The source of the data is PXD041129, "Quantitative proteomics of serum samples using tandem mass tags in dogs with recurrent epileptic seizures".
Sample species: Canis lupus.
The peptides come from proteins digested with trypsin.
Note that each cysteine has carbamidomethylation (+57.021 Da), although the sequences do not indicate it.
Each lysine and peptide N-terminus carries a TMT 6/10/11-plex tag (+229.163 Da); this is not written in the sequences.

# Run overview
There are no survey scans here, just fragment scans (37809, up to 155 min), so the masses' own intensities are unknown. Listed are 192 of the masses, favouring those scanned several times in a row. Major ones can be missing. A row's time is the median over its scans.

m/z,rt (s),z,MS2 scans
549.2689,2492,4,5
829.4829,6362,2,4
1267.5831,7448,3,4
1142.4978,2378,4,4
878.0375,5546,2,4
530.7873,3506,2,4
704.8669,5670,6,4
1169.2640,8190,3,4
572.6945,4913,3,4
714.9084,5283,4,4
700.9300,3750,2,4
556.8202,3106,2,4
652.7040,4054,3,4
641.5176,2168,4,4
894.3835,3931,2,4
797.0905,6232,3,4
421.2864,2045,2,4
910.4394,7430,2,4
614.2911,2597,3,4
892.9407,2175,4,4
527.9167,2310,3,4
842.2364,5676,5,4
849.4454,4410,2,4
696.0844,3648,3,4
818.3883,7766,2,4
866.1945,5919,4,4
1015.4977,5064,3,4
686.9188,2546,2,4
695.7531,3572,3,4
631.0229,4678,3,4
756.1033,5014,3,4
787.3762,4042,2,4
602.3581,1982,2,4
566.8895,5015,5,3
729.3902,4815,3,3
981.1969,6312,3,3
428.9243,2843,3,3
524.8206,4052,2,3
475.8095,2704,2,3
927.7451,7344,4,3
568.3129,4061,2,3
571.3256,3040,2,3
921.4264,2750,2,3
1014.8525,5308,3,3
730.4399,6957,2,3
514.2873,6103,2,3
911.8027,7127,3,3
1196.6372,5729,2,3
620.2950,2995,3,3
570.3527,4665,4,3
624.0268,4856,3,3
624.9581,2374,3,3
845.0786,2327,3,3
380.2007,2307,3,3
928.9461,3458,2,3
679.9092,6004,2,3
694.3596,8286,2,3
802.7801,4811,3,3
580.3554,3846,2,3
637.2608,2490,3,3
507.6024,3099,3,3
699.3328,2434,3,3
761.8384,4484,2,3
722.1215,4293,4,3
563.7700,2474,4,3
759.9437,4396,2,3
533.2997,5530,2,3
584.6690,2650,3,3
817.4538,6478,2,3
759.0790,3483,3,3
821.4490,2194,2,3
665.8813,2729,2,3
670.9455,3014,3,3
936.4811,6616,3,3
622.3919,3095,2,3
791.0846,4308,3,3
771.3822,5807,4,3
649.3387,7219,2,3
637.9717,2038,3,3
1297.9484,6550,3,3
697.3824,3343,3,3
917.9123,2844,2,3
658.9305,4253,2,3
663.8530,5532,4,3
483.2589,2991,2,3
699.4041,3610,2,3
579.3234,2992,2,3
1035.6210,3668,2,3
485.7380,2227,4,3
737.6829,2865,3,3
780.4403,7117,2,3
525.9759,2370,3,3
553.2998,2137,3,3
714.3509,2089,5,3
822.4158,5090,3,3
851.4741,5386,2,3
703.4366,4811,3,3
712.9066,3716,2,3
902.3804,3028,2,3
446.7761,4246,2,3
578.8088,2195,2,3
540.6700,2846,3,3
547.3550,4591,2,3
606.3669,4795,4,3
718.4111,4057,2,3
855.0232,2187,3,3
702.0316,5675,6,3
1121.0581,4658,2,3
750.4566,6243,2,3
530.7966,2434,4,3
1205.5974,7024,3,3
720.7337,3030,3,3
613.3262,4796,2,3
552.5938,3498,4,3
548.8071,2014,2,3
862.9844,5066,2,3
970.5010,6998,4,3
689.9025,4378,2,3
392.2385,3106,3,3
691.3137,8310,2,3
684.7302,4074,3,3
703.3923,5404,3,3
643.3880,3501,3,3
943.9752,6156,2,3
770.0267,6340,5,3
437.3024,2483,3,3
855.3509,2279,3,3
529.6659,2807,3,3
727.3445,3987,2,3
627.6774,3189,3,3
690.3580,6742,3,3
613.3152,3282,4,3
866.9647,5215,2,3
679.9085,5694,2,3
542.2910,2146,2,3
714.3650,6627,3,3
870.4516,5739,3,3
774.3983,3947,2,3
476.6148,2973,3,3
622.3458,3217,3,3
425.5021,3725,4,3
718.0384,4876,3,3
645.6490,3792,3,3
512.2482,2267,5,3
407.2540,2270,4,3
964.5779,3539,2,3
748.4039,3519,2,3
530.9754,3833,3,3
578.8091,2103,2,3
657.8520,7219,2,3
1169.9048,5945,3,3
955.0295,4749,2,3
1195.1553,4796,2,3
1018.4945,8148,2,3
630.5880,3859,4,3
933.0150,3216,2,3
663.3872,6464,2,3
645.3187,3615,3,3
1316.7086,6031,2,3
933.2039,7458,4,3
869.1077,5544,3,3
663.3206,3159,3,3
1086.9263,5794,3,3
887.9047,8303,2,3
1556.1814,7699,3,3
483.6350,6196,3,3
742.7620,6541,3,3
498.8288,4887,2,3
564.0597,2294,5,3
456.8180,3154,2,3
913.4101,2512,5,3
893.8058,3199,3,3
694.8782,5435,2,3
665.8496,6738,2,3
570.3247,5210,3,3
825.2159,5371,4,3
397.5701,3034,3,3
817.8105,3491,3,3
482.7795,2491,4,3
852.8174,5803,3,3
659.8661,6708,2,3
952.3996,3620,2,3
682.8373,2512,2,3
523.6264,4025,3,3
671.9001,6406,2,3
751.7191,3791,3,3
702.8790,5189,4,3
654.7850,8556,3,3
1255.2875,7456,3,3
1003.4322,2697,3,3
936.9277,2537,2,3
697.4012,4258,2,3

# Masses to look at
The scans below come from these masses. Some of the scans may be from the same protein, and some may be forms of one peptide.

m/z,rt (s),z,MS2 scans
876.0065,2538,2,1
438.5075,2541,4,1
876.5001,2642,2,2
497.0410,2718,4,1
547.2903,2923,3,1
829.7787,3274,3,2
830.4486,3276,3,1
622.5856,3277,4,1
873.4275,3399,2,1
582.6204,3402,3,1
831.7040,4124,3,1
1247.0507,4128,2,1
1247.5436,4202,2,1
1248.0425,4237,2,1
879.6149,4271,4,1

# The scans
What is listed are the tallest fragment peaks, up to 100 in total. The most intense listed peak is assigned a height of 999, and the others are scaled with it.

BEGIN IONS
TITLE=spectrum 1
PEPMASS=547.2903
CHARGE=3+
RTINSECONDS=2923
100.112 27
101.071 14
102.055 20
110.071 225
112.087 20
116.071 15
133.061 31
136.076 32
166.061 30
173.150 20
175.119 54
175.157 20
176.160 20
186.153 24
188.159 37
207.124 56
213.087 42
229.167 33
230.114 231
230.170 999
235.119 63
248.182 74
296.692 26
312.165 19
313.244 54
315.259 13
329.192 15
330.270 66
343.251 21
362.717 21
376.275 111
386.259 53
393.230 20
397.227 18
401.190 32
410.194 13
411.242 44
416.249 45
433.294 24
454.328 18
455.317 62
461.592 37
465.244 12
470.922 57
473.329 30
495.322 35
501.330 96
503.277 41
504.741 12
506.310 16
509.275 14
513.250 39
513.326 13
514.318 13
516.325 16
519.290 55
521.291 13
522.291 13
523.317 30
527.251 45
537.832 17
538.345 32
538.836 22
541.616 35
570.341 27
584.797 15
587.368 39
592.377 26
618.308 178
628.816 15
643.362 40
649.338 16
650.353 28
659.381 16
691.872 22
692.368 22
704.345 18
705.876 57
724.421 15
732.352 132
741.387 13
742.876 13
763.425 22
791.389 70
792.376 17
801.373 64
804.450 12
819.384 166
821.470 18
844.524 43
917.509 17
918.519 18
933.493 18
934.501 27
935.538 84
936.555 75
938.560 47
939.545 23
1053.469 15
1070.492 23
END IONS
First choice: WSDNSPHKPN (confidence 99%)
Protein: Plasminogen (PLG, A0A8C0N481)
Annotation: y1 133.06; y2 230.11; y3 587.37; y4 724.42; y4^2 362.72; y5 821.47; y5^2 411.24; b1 416.25; b2 503.28; b3 618.31; b4 732.35; b5 819.38; b7^2 527.25; b8^2 705.88; y2-NH3 213.09; y3-NH3 570.34; y5-NH3 804.45; b5-H2O 801.37; a5 791.39; parent-NH3^3 541.62; PHK internal 592.38; imm(H) 110.07; tag ion 230.17

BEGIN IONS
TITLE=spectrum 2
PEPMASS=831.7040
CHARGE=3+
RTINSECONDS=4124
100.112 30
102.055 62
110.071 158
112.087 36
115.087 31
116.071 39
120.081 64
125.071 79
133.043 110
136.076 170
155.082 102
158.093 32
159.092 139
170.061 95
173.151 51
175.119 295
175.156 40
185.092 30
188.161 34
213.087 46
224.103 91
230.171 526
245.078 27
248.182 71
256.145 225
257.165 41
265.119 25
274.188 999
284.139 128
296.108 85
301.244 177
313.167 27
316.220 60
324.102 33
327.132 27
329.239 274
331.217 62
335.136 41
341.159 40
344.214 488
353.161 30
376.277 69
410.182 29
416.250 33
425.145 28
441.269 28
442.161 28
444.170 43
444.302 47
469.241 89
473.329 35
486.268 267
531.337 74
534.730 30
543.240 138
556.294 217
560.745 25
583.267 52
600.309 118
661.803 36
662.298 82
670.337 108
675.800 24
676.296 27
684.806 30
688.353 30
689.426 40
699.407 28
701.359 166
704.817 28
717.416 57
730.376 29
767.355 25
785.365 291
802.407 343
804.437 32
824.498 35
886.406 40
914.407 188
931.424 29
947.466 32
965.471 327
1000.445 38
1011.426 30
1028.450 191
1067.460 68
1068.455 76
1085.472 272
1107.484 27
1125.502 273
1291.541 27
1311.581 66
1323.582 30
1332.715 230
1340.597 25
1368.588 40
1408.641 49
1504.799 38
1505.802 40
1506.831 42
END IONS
First choice: NPDNDENGPWCYTTNPDVR (confidence 99%)
Protein: Plasminogen (PLG, A0A8C0N481)
Annotation: y1 175.12; y2 274.19; y4 486.27; y5 600.31; y6 701.36; y7 802.41; y8 965.47; y9 1125.50; y10 1311.58; y11 1408.64; y11^2 704.82; b1 344.21; b2 441.27; b3 556.29; b4 670.34; b5 785.37; b6 914.41; b7 1028.45; b8 1085.47; y1-NH3 158.09; y4-NH3 469.24; y8-H2O 947.47; y9-H2O 1107.48; b5-H2O 767.36; b7-NH3 1011.43; b8-H2O 1067.46; b8-NH3 1068.46; a1 316.22; a6 886.41; GP internal 155.08; PD-CO internal 185.09; PD internal 213.09; DE internal 245.08; PW-CO internal 256.15; YT internal 265.12; PW internal 284.14; CY-CO internal 296.11; CY internal 324.10; PDN internal 327.13; GPW internal 341.16; PDND internal 442.16; PWC internal 444.17; imm(E) 102.06; imm(R-NH3) 112.09; imm(C(cam)) 133.04; imm(Y) 136.08; imm(W) 159.09; tag ion 230.17

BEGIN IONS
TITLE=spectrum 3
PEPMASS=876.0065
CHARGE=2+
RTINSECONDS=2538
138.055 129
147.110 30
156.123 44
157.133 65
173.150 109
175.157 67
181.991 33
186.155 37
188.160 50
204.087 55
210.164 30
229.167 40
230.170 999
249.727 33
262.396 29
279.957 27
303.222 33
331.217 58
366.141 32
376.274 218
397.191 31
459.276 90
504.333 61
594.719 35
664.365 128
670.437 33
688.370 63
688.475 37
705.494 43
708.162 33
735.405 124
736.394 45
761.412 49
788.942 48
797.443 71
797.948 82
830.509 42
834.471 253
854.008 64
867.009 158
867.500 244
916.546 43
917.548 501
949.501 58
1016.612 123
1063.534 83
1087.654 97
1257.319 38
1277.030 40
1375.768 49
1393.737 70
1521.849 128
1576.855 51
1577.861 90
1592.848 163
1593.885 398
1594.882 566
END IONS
First choice: TKNDVACQK (confidence 99%)
Protein: Plasminogen (PLG, A0A8C0N481)
Annotation: y1 376.27; y2 504.33; y3 664.37; y4 735.41; y5 834.47; y6 949.50; y7 1063.53; b1 331.22; b2 688.48; b4 917.55; b4^2 459.28; b5 1016.61; b6 1087.65; b8^2 688.37; a1 303.22; parent-H2O^2 867.01; parent-NH3^2 867.50; tag ion 230.17

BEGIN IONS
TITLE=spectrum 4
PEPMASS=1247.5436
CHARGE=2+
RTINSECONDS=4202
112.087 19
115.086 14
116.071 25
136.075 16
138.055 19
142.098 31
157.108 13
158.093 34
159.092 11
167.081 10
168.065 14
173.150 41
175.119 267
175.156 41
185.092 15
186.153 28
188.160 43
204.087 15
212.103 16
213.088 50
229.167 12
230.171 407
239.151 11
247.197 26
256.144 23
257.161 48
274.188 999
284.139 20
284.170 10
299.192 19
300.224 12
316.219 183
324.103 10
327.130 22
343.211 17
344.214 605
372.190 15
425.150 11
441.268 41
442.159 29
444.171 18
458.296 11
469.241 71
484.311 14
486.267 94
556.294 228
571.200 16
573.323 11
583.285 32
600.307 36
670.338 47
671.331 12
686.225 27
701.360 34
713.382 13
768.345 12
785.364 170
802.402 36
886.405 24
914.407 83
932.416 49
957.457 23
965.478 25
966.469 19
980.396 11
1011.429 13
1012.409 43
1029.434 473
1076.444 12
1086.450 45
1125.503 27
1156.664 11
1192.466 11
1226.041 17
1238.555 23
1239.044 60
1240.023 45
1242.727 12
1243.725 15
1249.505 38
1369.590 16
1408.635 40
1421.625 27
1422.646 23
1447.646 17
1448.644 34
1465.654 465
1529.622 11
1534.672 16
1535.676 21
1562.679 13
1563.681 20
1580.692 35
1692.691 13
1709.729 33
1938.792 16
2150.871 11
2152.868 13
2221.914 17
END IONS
Relative to scan 2, this peptide measures about 0.98 Da heavier. Recurring here: scan 2's y2, y4, y5, y6, y7, y8, y9 and y11. Shifted by that mass: that scan's b7 to 1029.43, b8 to 1086.45.
First choice: NPDNDEN[+0.9840]GPWCYTTNPDVR (confidence 99%)
Protein: Plasminogen (PLG, A0A8C0N481)
Annotation: y1 175.12; y2 274.19; y4 486.27; y5 600.31; y6 701.36; y7 802.40; y8 965.48; y9 1125.50; y11 1408.64; y12 1465.65; y13 1580.69; y14 1709.73; y16 1938.79; y18 2150.87; b1 344.21; b2 441.27; b3 556.29; b4 670.34; b5 785.36; b6 914.41; b7 1029.43; b8 1086.45; b10 1369.59; b11 1529.62; b12 1692.69; y1-H2O 157.11; y1-NH3 158.09; y2-NH3 257.16; y3-NH3 372.19; y4-NH3 469.24; y5-NH3 583.29; y12-H2O 1447.65; y13-H2O 1562.68; b5-NH3 768.35; b7-H2O 1011.43; b7-NH3 1012.41; a1 316.22; PD-CO internal 185.09; NP internal 212.10; PD internal 213.09; PW-CO internal 256.14; PW internal 284.14; CY internal 324.10; PDN internal 327.13; CYT internal 425.15; PDND internal 442.16; PWC internal 444.17; PDNDE internal 571.20; PDNDEN[+0.9840] internal 686.23; imm(R-NH3) 112.09; imm(Y) 136.08; imm(W) 159.09; tag ion 230.17; y13-H2O 13C 1563.68

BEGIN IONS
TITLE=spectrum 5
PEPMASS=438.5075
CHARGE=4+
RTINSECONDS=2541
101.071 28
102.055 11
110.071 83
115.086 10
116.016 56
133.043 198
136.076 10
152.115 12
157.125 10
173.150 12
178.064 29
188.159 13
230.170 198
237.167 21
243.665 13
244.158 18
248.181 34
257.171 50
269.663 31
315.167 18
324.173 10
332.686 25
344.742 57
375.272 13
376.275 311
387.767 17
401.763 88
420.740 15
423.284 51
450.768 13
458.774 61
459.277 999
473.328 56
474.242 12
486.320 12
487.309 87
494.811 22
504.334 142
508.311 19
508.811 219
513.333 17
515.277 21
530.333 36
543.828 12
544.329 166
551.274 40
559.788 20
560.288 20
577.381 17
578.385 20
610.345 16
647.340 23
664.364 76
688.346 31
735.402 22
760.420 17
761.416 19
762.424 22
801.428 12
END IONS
The same neutral mass as scan 3, in a different charge state and at about the same time. Shared peaks include scan 3's b4^2, y1, y2, y3 and y4.
First choice: TKNDVACQK (confidence 99%)
Protein: Plasminogen (PLG, A0A8C0N481)
Annotation: y1 376.28; y2 504.33; y3 664.36; y3^2 332.69; y4 735.40; b2^2 344.74; b3^2 401.76; b4^2 459.28; b5^2 508.81; b6^2 544.33; y2-H2O 486.32; y2-NH3 487.31; y2-NH3^2 244.16; y3-NH3 647.34; y3-NH3^2 324.17; b4-NH3^2 450.77; imm(Q) 101.07; imm(C(cam)) 133.04; tag ion 230.17

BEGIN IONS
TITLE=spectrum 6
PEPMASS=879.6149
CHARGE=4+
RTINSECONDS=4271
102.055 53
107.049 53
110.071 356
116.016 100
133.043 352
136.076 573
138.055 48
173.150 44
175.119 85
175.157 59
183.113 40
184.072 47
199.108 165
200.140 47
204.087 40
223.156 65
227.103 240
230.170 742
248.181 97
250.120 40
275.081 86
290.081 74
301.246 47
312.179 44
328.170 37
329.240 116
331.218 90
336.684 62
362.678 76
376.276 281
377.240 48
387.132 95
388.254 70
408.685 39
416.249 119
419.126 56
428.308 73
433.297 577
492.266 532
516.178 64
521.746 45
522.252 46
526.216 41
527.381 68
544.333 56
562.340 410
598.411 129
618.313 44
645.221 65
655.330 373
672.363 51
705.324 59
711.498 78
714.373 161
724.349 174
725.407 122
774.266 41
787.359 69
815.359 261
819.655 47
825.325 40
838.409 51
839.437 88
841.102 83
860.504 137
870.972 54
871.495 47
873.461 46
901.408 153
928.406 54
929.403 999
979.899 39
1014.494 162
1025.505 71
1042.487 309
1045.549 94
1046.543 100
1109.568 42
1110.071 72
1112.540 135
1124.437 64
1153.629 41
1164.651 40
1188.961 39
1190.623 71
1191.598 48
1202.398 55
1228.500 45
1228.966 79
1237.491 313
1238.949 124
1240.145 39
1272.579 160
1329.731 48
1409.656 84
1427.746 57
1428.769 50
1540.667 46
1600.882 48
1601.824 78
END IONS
First choice: FDYCNIPECEEECMHCSGENYEGK (confidence 99%)
Protein: Plasminogen (PLG, A0A8C0N481)
Annotation: y1 376.28; y2 433.30; y3 562.34; y4 725.41; y5 839.44; y7 1025.51; y8 1112.54; y9 1272.58; y10^2 705.32; y11 1540.67; y14^2 979.90; y16^2 1124.44; y17^2 1188.96; y18^2 1237.49; y18^3 825.33; b1 377.24; b2 492.27; b3 655.33; b4 815.36; b5 929.40; b6 1042.49; y3-H2O 544.33; y18-NH3^2 1228.97; a5 901.41; a6 1014.49; PE-CO internal 199.11; PE internal 227.10; CN internal 275.08; EC internal 290.08; PEC internal 387.13; ECE internal 419.13; PECE internal 516.18; PECEE internal 645.22; PECEEE internal 774.27; imm(E) 102.06; imm(H) 110.07; imm(C(cam)) 133.04; imm(Y) 136.08; tag ion 230.17

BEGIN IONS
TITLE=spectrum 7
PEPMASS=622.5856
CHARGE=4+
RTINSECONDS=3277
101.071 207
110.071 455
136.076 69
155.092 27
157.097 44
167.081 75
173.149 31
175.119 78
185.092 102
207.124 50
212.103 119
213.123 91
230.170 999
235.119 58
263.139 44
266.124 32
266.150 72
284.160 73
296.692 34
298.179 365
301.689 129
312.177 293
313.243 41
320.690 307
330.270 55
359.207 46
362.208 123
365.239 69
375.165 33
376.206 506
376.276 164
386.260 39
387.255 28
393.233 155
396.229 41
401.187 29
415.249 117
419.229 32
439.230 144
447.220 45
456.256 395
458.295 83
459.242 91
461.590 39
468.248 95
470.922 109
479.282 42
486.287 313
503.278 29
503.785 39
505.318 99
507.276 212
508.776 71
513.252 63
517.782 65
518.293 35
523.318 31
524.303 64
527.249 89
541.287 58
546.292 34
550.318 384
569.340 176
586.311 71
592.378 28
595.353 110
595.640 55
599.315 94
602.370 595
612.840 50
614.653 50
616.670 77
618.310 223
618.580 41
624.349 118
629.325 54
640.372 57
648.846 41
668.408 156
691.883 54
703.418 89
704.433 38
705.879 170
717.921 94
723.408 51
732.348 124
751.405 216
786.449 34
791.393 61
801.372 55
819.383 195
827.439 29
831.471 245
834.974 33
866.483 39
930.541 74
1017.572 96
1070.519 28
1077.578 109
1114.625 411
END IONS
Against scan 1, the neutral mass is about 847.46 Da heavier. The peaks in common include scan 1's b2, b3, b4, b5, b7^2 and b8^2. Shifted by that mass, divided by the ion's charge: that scan's y2 to 1077.58 (y7 here), y4^2 to 786.45 (y9^2 here), y5^2 to 834.97 (y10^2 here).
First choice: WSDNSPHKPNYTPEK (confidence 99%)
Protein: Plasminogen (PLG, A0A8C0N481)
Annotation: y1 376.28; y2 505.32; y3 602.37; y3^2 301.69; y4 703.42; y5 866.48; y7 1077.58; y8^2 717.92; y9^2 786.45; y10^2 834.97; b2 503.28; b3 618.31; b4 732.35; b5 819.38; b7^2 527.25; b8^2 705.88; b8^3 470.92; b10^3 541.29; b11^3 595.64; b12^3 629.33; b5-H2O 801.37; a5 791.39; PNY internal 375.17; PHK internal 592.38; imm(H) 110.07; imm(Y) 136.08; tag ion 230.17
Looks chimeric with: GQAHQPSVYVLPPSR, 3+, precursor 622.34. Ions: y1 175.12; b2 415.25; y4 456.26; b3 486.29; y5 569.34; y6 668.41; b5 751.41; y7 831.47; y8 930.54; y9 1017.57; y10 1114.63

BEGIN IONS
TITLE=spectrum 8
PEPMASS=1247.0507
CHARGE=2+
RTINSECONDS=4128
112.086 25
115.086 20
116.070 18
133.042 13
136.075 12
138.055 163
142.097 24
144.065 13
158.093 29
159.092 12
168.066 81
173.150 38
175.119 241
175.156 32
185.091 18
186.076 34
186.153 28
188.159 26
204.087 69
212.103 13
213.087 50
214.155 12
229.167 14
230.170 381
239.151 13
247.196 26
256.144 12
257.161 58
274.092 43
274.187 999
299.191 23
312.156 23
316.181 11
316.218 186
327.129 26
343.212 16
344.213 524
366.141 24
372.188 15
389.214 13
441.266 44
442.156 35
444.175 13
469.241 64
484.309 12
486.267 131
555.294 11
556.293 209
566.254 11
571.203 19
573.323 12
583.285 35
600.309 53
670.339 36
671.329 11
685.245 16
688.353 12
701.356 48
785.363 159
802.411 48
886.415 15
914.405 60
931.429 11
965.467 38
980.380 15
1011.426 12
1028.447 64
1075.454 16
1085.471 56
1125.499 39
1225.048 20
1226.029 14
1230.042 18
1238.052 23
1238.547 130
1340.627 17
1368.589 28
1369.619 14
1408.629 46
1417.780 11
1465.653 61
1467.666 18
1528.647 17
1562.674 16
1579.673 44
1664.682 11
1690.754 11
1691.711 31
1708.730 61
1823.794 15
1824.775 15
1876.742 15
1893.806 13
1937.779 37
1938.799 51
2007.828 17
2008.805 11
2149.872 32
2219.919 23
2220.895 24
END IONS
The same neutral mass as scan 2, at another charge and at about the same time. The peaks in common include that scan's y2, y4, y5, y6, y7, y8, y9 and y11.
First choice: NPDNDENGPWCYTTNPDVR (confidence 99%)
Protein: Plasminogen (PLG, A0A8C0N481)
Annotation: y1 175.12; y2 274.19; y3 389.21; y4 486.27; y5 600.31; y6 701.36; y7 802.41; y8 965.47; y9 1125.50; y11 1408.63; y12 1465.65; y14 1708.73; y18 2149.87; y18^2 1075.45; b1 344.21; b2 441.27; b3 556.29; b4 670.34; b5 785.36; b6 914.41; b7 1028.45; b8 1085.47; b10 1368.59; b11 1528.65; b12 1691.71; b14 1893.81; b15 2007.83; b17 2219.92; y1-NH3 158.09; y2-NH3 257.16; y3-NH3 372.19; y4-NH3 469.24; y5-NH3 583.29; y13-NH3 1562.67; b7-NH3 1011.43; a1 316.22; a6 886.42; parent-H2O^2 1238.05; parent-NH3^2 1238.55; PD-CO internal 185.09; NP internal 212.10; PD internal 213.09; PDV internal 312.16; PDN internal 327.13; PDND internal 442.16; PDNDE internal 571.20; PDNDEN internal 685.25; imm(R-NH3) 112.09; imm(C(cam)) 133.04; imm(Y) 136.08; imm(W) 159.09; tag ion 230.17

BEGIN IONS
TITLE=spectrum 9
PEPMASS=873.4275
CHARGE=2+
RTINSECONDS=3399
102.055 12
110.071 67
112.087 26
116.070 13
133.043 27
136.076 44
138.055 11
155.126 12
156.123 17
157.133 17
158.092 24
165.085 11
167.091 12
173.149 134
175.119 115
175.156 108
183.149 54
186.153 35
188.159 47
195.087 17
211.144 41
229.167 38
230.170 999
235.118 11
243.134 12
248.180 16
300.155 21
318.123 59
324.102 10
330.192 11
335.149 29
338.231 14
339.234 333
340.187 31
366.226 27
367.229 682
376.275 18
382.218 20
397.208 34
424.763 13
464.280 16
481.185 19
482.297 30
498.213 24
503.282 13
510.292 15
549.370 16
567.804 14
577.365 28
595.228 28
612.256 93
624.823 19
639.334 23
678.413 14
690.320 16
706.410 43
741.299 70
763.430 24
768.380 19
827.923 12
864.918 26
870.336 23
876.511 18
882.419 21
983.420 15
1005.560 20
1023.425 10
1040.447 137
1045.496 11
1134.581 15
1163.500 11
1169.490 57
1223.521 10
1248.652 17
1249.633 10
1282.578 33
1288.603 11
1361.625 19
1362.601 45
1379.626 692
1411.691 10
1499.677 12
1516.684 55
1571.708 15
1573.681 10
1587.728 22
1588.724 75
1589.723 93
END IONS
First choice: HPLEGLEENYCR (confidence 99%)
Protein: Plasminogen (PLG, A0A8C0N481)
Annotation: y1 175.12; y2 335.15; y3 498.21; y4 612.26; y5 741.30; y6 870.34; y7 983.42; y8 1040.45; y9 1169.49; y10 1282.58; y11 1379.63; y11^2 690.32; b1 367.23; b2 464.28; b3 577.37; b4 706.41; b5 763.43; b6 876.51; b7 1005.56; b7^2 503.28; b8^2 567.80; b9 1248.65; b9^2 624.82; b10 1411.69; y1-NH3 158.09; y2-NH3 318.12; y3-NH3 481.19; y4-NH3 595.23; y8-NH3 1023.43; y11-H2O 1361.63; y11-NH3 1362.60; a1 339.23; a3 549.37; a4 678.41; parent-NH3^2 864.92; PL-CO internal 183.15; PL internal 211.14; LE internal 243.13; LEG internal 300.16; YC internal 324.10; PLE internal 340.19; PLEG internal 397.21; PLEGL internal 510.29; PLEGLE internal 639.33; imm(E) 102.06; imm(H) 110.07; imm(R-NH3) 112.09; imm(C(cam)) 133.04; imm(Y) 136.08; tag ion 230.17

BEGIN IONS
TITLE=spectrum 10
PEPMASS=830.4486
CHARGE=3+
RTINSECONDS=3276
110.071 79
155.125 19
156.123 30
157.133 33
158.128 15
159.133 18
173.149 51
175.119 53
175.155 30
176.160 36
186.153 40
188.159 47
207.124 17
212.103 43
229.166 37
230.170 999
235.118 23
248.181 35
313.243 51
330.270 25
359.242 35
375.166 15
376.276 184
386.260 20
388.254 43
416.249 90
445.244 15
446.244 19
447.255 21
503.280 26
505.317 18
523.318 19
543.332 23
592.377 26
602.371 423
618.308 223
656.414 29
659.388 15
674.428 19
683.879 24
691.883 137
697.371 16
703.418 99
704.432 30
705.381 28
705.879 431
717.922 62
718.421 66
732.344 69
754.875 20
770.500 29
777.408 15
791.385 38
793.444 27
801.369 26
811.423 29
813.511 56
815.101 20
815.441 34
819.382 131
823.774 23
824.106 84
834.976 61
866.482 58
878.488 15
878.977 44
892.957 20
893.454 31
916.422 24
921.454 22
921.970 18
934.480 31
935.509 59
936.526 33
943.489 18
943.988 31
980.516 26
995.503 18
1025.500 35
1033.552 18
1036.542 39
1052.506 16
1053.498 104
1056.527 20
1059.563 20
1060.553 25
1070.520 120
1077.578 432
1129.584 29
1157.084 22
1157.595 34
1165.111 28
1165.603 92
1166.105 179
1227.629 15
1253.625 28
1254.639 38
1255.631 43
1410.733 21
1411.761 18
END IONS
First choice: WSDNSPHKPNYTPEK via the M+2 peak (confidence 99%)
Protein: Plasminogen (PLG, A0A8C0N481)
Annotation: y1 376.28; y2 505.32; y3 602.37; y4 703.42; y5 866.48; y6 980.52; y7 1077.58; y8^2 717.92; y10^2 834.98; y11^2 878.49; y12^2 935.51; y14^2 1036.54; b1 416.25; b2 503.28; b3 618.31; b4 732.34; b5 819.38; b7 1053.50; b8 1410.73; b8^2 705.88; b10^2 811.42; b11^2 892.96; b12^2 943.49; b14^2 1056.53; y7-H2O 1059.56; y7-NH3 1060.55; b5-H2O 801.37; b8-NH3^2 697.37; b12-H2O^2 934.48; a1 388.25; a5 791.39; a7 1025.50; parent-H2O^3 823.77; parent-NH3^3 824.11; PH-CO internal 207.12; PN internal 212.10; PH internal 235.12; PNY internal 375.17; PHK internal 592.38; imm(H) 110.07; tag ion 230.17; y8^2 13C 718.42; b11^2 13C 893.45; b12^2 13C 943.99

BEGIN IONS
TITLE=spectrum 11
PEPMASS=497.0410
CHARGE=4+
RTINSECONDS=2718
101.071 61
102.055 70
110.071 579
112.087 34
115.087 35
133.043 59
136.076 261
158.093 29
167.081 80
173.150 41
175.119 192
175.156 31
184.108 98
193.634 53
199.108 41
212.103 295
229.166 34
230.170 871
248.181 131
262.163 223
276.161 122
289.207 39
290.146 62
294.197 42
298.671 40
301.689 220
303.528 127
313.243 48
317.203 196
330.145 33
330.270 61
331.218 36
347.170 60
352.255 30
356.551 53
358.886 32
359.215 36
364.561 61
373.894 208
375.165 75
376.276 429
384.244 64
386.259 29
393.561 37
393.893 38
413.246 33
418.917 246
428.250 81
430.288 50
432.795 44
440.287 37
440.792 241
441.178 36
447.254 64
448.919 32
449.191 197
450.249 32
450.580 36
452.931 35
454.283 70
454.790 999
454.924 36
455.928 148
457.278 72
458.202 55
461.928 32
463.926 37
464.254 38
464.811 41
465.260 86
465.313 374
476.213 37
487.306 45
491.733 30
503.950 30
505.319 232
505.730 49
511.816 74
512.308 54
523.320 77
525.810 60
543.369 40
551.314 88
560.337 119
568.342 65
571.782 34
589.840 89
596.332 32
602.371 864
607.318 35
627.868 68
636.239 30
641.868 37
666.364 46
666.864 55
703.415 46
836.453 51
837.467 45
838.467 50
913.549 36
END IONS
Relative to scan 7, the neutral mass is about 502.18 Da lighter. Shared peaks include that scan's y1, y2, y3, y3^2 and y4. Moved by the same mass, divided by the ion's charge: that scan's b5 to 317.20 (b1 here), b7^2 to 276.16 (b3^2 here), b8^2 to 454.79 (b4^2 here), b8^3 to 303.53 (b4^3 here), b10^3 to 373.89 (b6^3 here).
First choice: SPHKPNYTPEK (confidence 99%)
Protein: Plasminogen (PLG, A0A8C0N481)
Annotation: y1 376.28; y2 505.32; y3 602.37; y3^2 301.69; y4 703.42; b1 317.20; b3 551.31; b3^2 276.16; b4^2 454.79; b4^3 303.53; b6^2 560.34; b6^3 373.89; b7^2 641.87; b7^3 428.25; b8^3 461.93; y2-H2O 487.31; a1 289.21; a2 386.26; a3 523.32; PN-CO internal 184.11; TP internal 199.11; PN internal 212.10; PNY internal 375.17; PNYT internal 476.21; imm(E) 102.06; imm(H) 110.07; imm(Y) 136.08; tag ion 230.17

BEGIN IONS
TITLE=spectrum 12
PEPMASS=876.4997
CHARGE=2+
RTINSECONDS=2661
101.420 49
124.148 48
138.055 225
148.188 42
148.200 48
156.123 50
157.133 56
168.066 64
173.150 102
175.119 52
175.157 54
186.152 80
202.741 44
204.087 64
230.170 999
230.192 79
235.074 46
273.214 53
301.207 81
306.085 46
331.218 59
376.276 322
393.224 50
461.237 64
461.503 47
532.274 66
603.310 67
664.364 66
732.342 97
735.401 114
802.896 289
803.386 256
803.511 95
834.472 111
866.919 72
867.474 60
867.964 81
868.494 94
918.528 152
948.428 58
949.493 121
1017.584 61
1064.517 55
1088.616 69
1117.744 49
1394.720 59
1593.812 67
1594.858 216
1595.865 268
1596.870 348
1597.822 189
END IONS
Relative to scan 5, this peptide measures about 0.98 Da heavier. Shared peaks include scan 5's y1, y3 and y4.
First choice: TKN[+0.9840]DVACQK (confidence 99%)
Protein: Plasminogen (PLG, A0A8C0N481)
Annotation: y1 376.28; y3 664.36; y4 735.40; y5 834.47; y6 949.49; y7 1064.52; b1 331.22; b3 803.51; b4 918.53; b5 1017.58; b6 1088.62; tag ion 230.17

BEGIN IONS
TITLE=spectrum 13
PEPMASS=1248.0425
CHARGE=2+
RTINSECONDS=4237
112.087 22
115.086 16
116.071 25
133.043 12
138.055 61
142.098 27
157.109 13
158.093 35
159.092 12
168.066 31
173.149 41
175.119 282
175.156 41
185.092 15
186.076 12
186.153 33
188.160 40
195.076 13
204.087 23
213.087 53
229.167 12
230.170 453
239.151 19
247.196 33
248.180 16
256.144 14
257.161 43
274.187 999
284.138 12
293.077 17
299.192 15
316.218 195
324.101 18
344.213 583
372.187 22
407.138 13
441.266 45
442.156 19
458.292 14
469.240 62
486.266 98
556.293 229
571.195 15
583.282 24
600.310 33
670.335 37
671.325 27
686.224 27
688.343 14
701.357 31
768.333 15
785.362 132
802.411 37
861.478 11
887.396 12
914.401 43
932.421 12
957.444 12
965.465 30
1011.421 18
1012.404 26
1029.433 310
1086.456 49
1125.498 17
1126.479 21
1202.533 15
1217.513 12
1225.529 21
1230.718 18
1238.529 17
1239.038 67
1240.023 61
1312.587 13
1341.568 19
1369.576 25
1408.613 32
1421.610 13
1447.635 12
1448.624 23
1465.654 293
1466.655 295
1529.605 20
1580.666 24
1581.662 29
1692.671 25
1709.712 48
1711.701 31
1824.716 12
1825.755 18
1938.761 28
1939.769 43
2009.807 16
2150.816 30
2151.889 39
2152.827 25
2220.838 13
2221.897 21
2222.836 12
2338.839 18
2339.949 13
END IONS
First choice: NPDNDEN[+0.9840]GPWCYTTNPDVR via the M+1 peak (confidence 90%)
Protein: Plasminogen (PLG, A0A8C0N481)
Annotation: y1 175.12; y2 274.19; y4 486.27; y5 600.31; y6 701.36; y7 802.41; y8 965.47; y9 1125.50; y12 1465.65; y13 1580.67; y14 1709.71; b1 344.21; b2 441.27; b3 556.29; b4 670.34; b5 785.36; b6 914.40; b7 1029.43; b8 1086.46; b10 1369.58; b11 1529.61; b12 1692.67; y1-H2O 157.11; y1-NH3 158.09; y2-NH3 257.16; y3-NH3 372.19; y4-NH3 469.24; y5-NH3 583.28; y12-H2O 1447.64; y12-NH3 1448.62; b5-NH3 768.33; b7-H2O 1011.42; b7-NH3 1012.40; a1 316.22; parent-H2O^2 1238.53; parent-NH3^2 1239.04; PD-CO internal 185.09; PD internal 213.09; PW-CO internal 256.14; PW internal 284.14; CY internal 324.10; PDND internal 442.16; PDNDE internal 571.20; PDNDEN[+0.9840] internal 686.22; imm(R-NH3) 112.09; imm(C(cam)) 133.04; imm(W) 159.09; tag ion 230.17; y12 13C 1466.66; y13 13C 1581.66

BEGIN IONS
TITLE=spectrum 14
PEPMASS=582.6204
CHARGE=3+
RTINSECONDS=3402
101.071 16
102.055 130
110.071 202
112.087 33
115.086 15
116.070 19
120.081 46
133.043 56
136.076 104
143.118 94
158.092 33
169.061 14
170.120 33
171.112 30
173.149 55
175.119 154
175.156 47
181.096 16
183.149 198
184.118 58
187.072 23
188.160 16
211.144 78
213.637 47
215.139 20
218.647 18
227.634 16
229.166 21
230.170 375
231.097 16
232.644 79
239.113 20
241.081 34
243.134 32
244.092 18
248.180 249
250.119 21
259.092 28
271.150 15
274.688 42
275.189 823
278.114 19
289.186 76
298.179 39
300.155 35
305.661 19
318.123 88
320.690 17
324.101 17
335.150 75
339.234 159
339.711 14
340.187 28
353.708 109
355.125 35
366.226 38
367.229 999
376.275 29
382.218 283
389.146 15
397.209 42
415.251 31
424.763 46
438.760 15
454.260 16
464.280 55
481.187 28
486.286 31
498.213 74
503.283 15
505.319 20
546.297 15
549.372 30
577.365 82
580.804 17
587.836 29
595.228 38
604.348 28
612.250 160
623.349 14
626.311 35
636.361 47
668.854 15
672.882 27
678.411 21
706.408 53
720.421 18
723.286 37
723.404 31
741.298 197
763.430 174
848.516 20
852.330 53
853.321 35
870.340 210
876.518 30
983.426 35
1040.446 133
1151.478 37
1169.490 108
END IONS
Same neutral mass as scan 9, in a different charge state and at about the same time. The peaks in common include scan 9's y2, y3, y4, y5, y6, y7, y8 and y9.
First choice: HPLEGLEENYCR (confidence 99%)
Protein: Plasminogen (PLG, A0A8C0N481)
Annotation: y1 175.12; y2 335.15; y3 498.21; y4 612.25; y5 741.30; y6 870.34; y7 983.43; y8 1040.45; y9 1169.49; b1 367.23; b1^2 184.12; b2 464.28; b2^2 232.64; b3 577.37; b3^2 289.19; b4 706.41; b4^2 353.71; b5 763.43; b5^2 382.22; b6 876.52; b6^2 438.76; b7^2 503.28; y1-NH3 158.09; y2-NH3 318.12; y3-NH3 481.19; y4-NH3 595.23; y5-H2O 723.29; y6-H2O 852.33; y6-NH3 853.32; y9-H2O 1151.48; a1 339.23; a3 549.37; a4 678.41; a6 848.52; GL-CO internal 143.12; EG-H2O internal 169.06; GL internal 171.11; PL-CO internal 183.15; EG internal 187.07; PL internal 211.14; LE-CO internal 215.14; EE-CO internal 231.10; EE-H2O internal 241.08; LE internal 243.13; EN internal 244.09; NY-CO internal 250.12; EE internal 259.09; NY internal 278.11; LEG internal 300.16; YC internal 324.10; PLE internal 340.19; PLEG internal 397.21; imm(E) 102.06; imm(H) 110.07; imm(R-NH3) 112.09; imm(C(cam)) 133.04; imm(Y) 136.08; tag ion 230.17

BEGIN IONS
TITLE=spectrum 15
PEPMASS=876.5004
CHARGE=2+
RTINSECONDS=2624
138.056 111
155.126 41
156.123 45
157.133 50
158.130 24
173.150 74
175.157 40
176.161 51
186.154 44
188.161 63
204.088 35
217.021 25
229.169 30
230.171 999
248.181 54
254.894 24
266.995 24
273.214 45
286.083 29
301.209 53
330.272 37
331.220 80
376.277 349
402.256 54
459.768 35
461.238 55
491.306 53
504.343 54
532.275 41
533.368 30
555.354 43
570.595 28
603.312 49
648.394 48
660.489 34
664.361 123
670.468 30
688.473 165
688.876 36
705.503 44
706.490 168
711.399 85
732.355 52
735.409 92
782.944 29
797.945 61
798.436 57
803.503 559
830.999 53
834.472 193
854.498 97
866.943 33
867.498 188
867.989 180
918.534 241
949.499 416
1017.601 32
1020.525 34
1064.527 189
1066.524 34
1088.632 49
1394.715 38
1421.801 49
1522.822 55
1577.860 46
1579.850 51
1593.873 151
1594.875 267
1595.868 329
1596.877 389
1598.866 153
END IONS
The same precursor as scan 12. Shared peaks include that scan's b5, b6, y1, y3, y4, y5, y6 and y7.
First choice: TKN[+0.9840]DVACQK (confidence 99%)
Protein: Plasminogen (PLG, A0A8C0N481)
Annotation: y1 376.28; y2 504.34; y3 664.36; y4 735.41; y5 834.47; y6 949.50; y7 1064.53; y8 1421.80; y8^2 711.40; b1 331.22; b2 688.47; b3 803.50; b4 918.53; b4^2 459.77; b5 1017.60; b6 1088.63; b8^2 688.88; b2-H2O 670.47; a2 660.49; parent-H2O^2 867.50; parent-NH3^2 867.99; tag ion 230.17

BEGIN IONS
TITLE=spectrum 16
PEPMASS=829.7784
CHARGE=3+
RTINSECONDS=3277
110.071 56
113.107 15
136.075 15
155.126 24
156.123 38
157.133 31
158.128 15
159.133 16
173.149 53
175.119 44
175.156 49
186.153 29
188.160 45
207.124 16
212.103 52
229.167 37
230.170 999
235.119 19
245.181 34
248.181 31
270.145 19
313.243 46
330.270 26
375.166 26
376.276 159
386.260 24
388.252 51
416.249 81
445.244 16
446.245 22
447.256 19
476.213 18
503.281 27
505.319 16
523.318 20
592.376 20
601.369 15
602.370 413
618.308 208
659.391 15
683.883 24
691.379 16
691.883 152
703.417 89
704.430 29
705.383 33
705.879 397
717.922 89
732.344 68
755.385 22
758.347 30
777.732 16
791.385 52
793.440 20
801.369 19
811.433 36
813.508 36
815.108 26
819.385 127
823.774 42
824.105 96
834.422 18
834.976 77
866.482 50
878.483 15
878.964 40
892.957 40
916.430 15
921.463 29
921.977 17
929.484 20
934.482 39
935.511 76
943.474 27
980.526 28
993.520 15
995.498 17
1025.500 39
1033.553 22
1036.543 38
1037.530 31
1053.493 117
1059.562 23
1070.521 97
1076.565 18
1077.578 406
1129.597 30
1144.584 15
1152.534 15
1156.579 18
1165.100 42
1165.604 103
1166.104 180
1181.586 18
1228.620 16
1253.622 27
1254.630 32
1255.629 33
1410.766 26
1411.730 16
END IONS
Same neutral mass as scan 7, at another charge and at about the same time. The peaks in common include that scan's y1, y2, y3, y4, y5, y7, y8^2 and y10^2.
First choice: WSDNSPHKPNYTPEK (confidence 99%)
Protein: Plasminogen (PLG, A0A8C0N481)
Annotation: y1 376.28; y2 505.32; y3 602.37; y4 703.42; y5 866.48; y6 980.53; y7 1077.58; y8^2 717.92; y10^2 834.98; y11^2 878.48; y12^2 935.51; y14^2 1036.54; b1 416.25; b2 503.28; b3 618.31; b4 732.34; b5 819.39; b6 916.43; b7 1053.49; b8 1410.77; b8^2 705.88; b10^2 811.43; b11^2 892.96; b12^2 943.47; y7-H2O 1059.56; b5-H2O 801.37; b12-H2O^2 934.48; a1 388.25; a5 791.39; a7 1025.50; parent-H2O^3 823.77; parent-NH3^3 824.11; PH-CO internal 207.12; PN internal 212.10; PH internal 235.12; PNY internal 375.17; PNYT internal 476.21; PHK internal 592.38; imm(H) 110.07; imm(Y) 136.08; tag ion 230.17

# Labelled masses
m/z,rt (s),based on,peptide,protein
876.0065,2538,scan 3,TKNDVACQK,PLG
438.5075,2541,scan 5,TKNDVACQK,PLG
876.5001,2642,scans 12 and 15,TKN[+0.9840]DVACQK,PLG
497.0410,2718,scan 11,SPHKPNYTPEK,PLG
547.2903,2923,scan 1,WSDNSPHKPN,PLG
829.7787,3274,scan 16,WSDNSPHKPNYTPEK,PLG
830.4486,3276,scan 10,WSDNSPHKPNYTPEK via the M+2 peak,PLG
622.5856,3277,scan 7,WSDNSPHKPNYTPEK,PLG
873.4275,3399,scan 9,HPLEGLEENYCR,PLG
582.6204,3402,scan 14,HPLEGLEENYCR,PLG
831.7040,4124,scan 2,NPDNDENGPWCYTTNPDVR,PLG
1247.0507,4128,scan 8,NPDNDENGPWCYTTNPDVR,PLG
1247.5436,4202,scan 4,NPDNDEN[+0.9840]GPWCYTTNPDVR,PLG
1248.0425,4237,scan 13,NPDNDEN[+0.9840]GPWCYTTNPDVR via the M+1 peak,PLG
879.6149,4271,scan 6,FDYCNIPECEEECMHCSGENYEGK,PLG

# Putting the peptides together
- Scans 1, 2, 3, 4, 5, 6, 7, 8, 9, 10, 11, 12, 13, 14, 15 and 16: 7 peptides of Plasminogen (PLG, A0A8C0N481). These scans cover residues 118-196 of its 812 residues.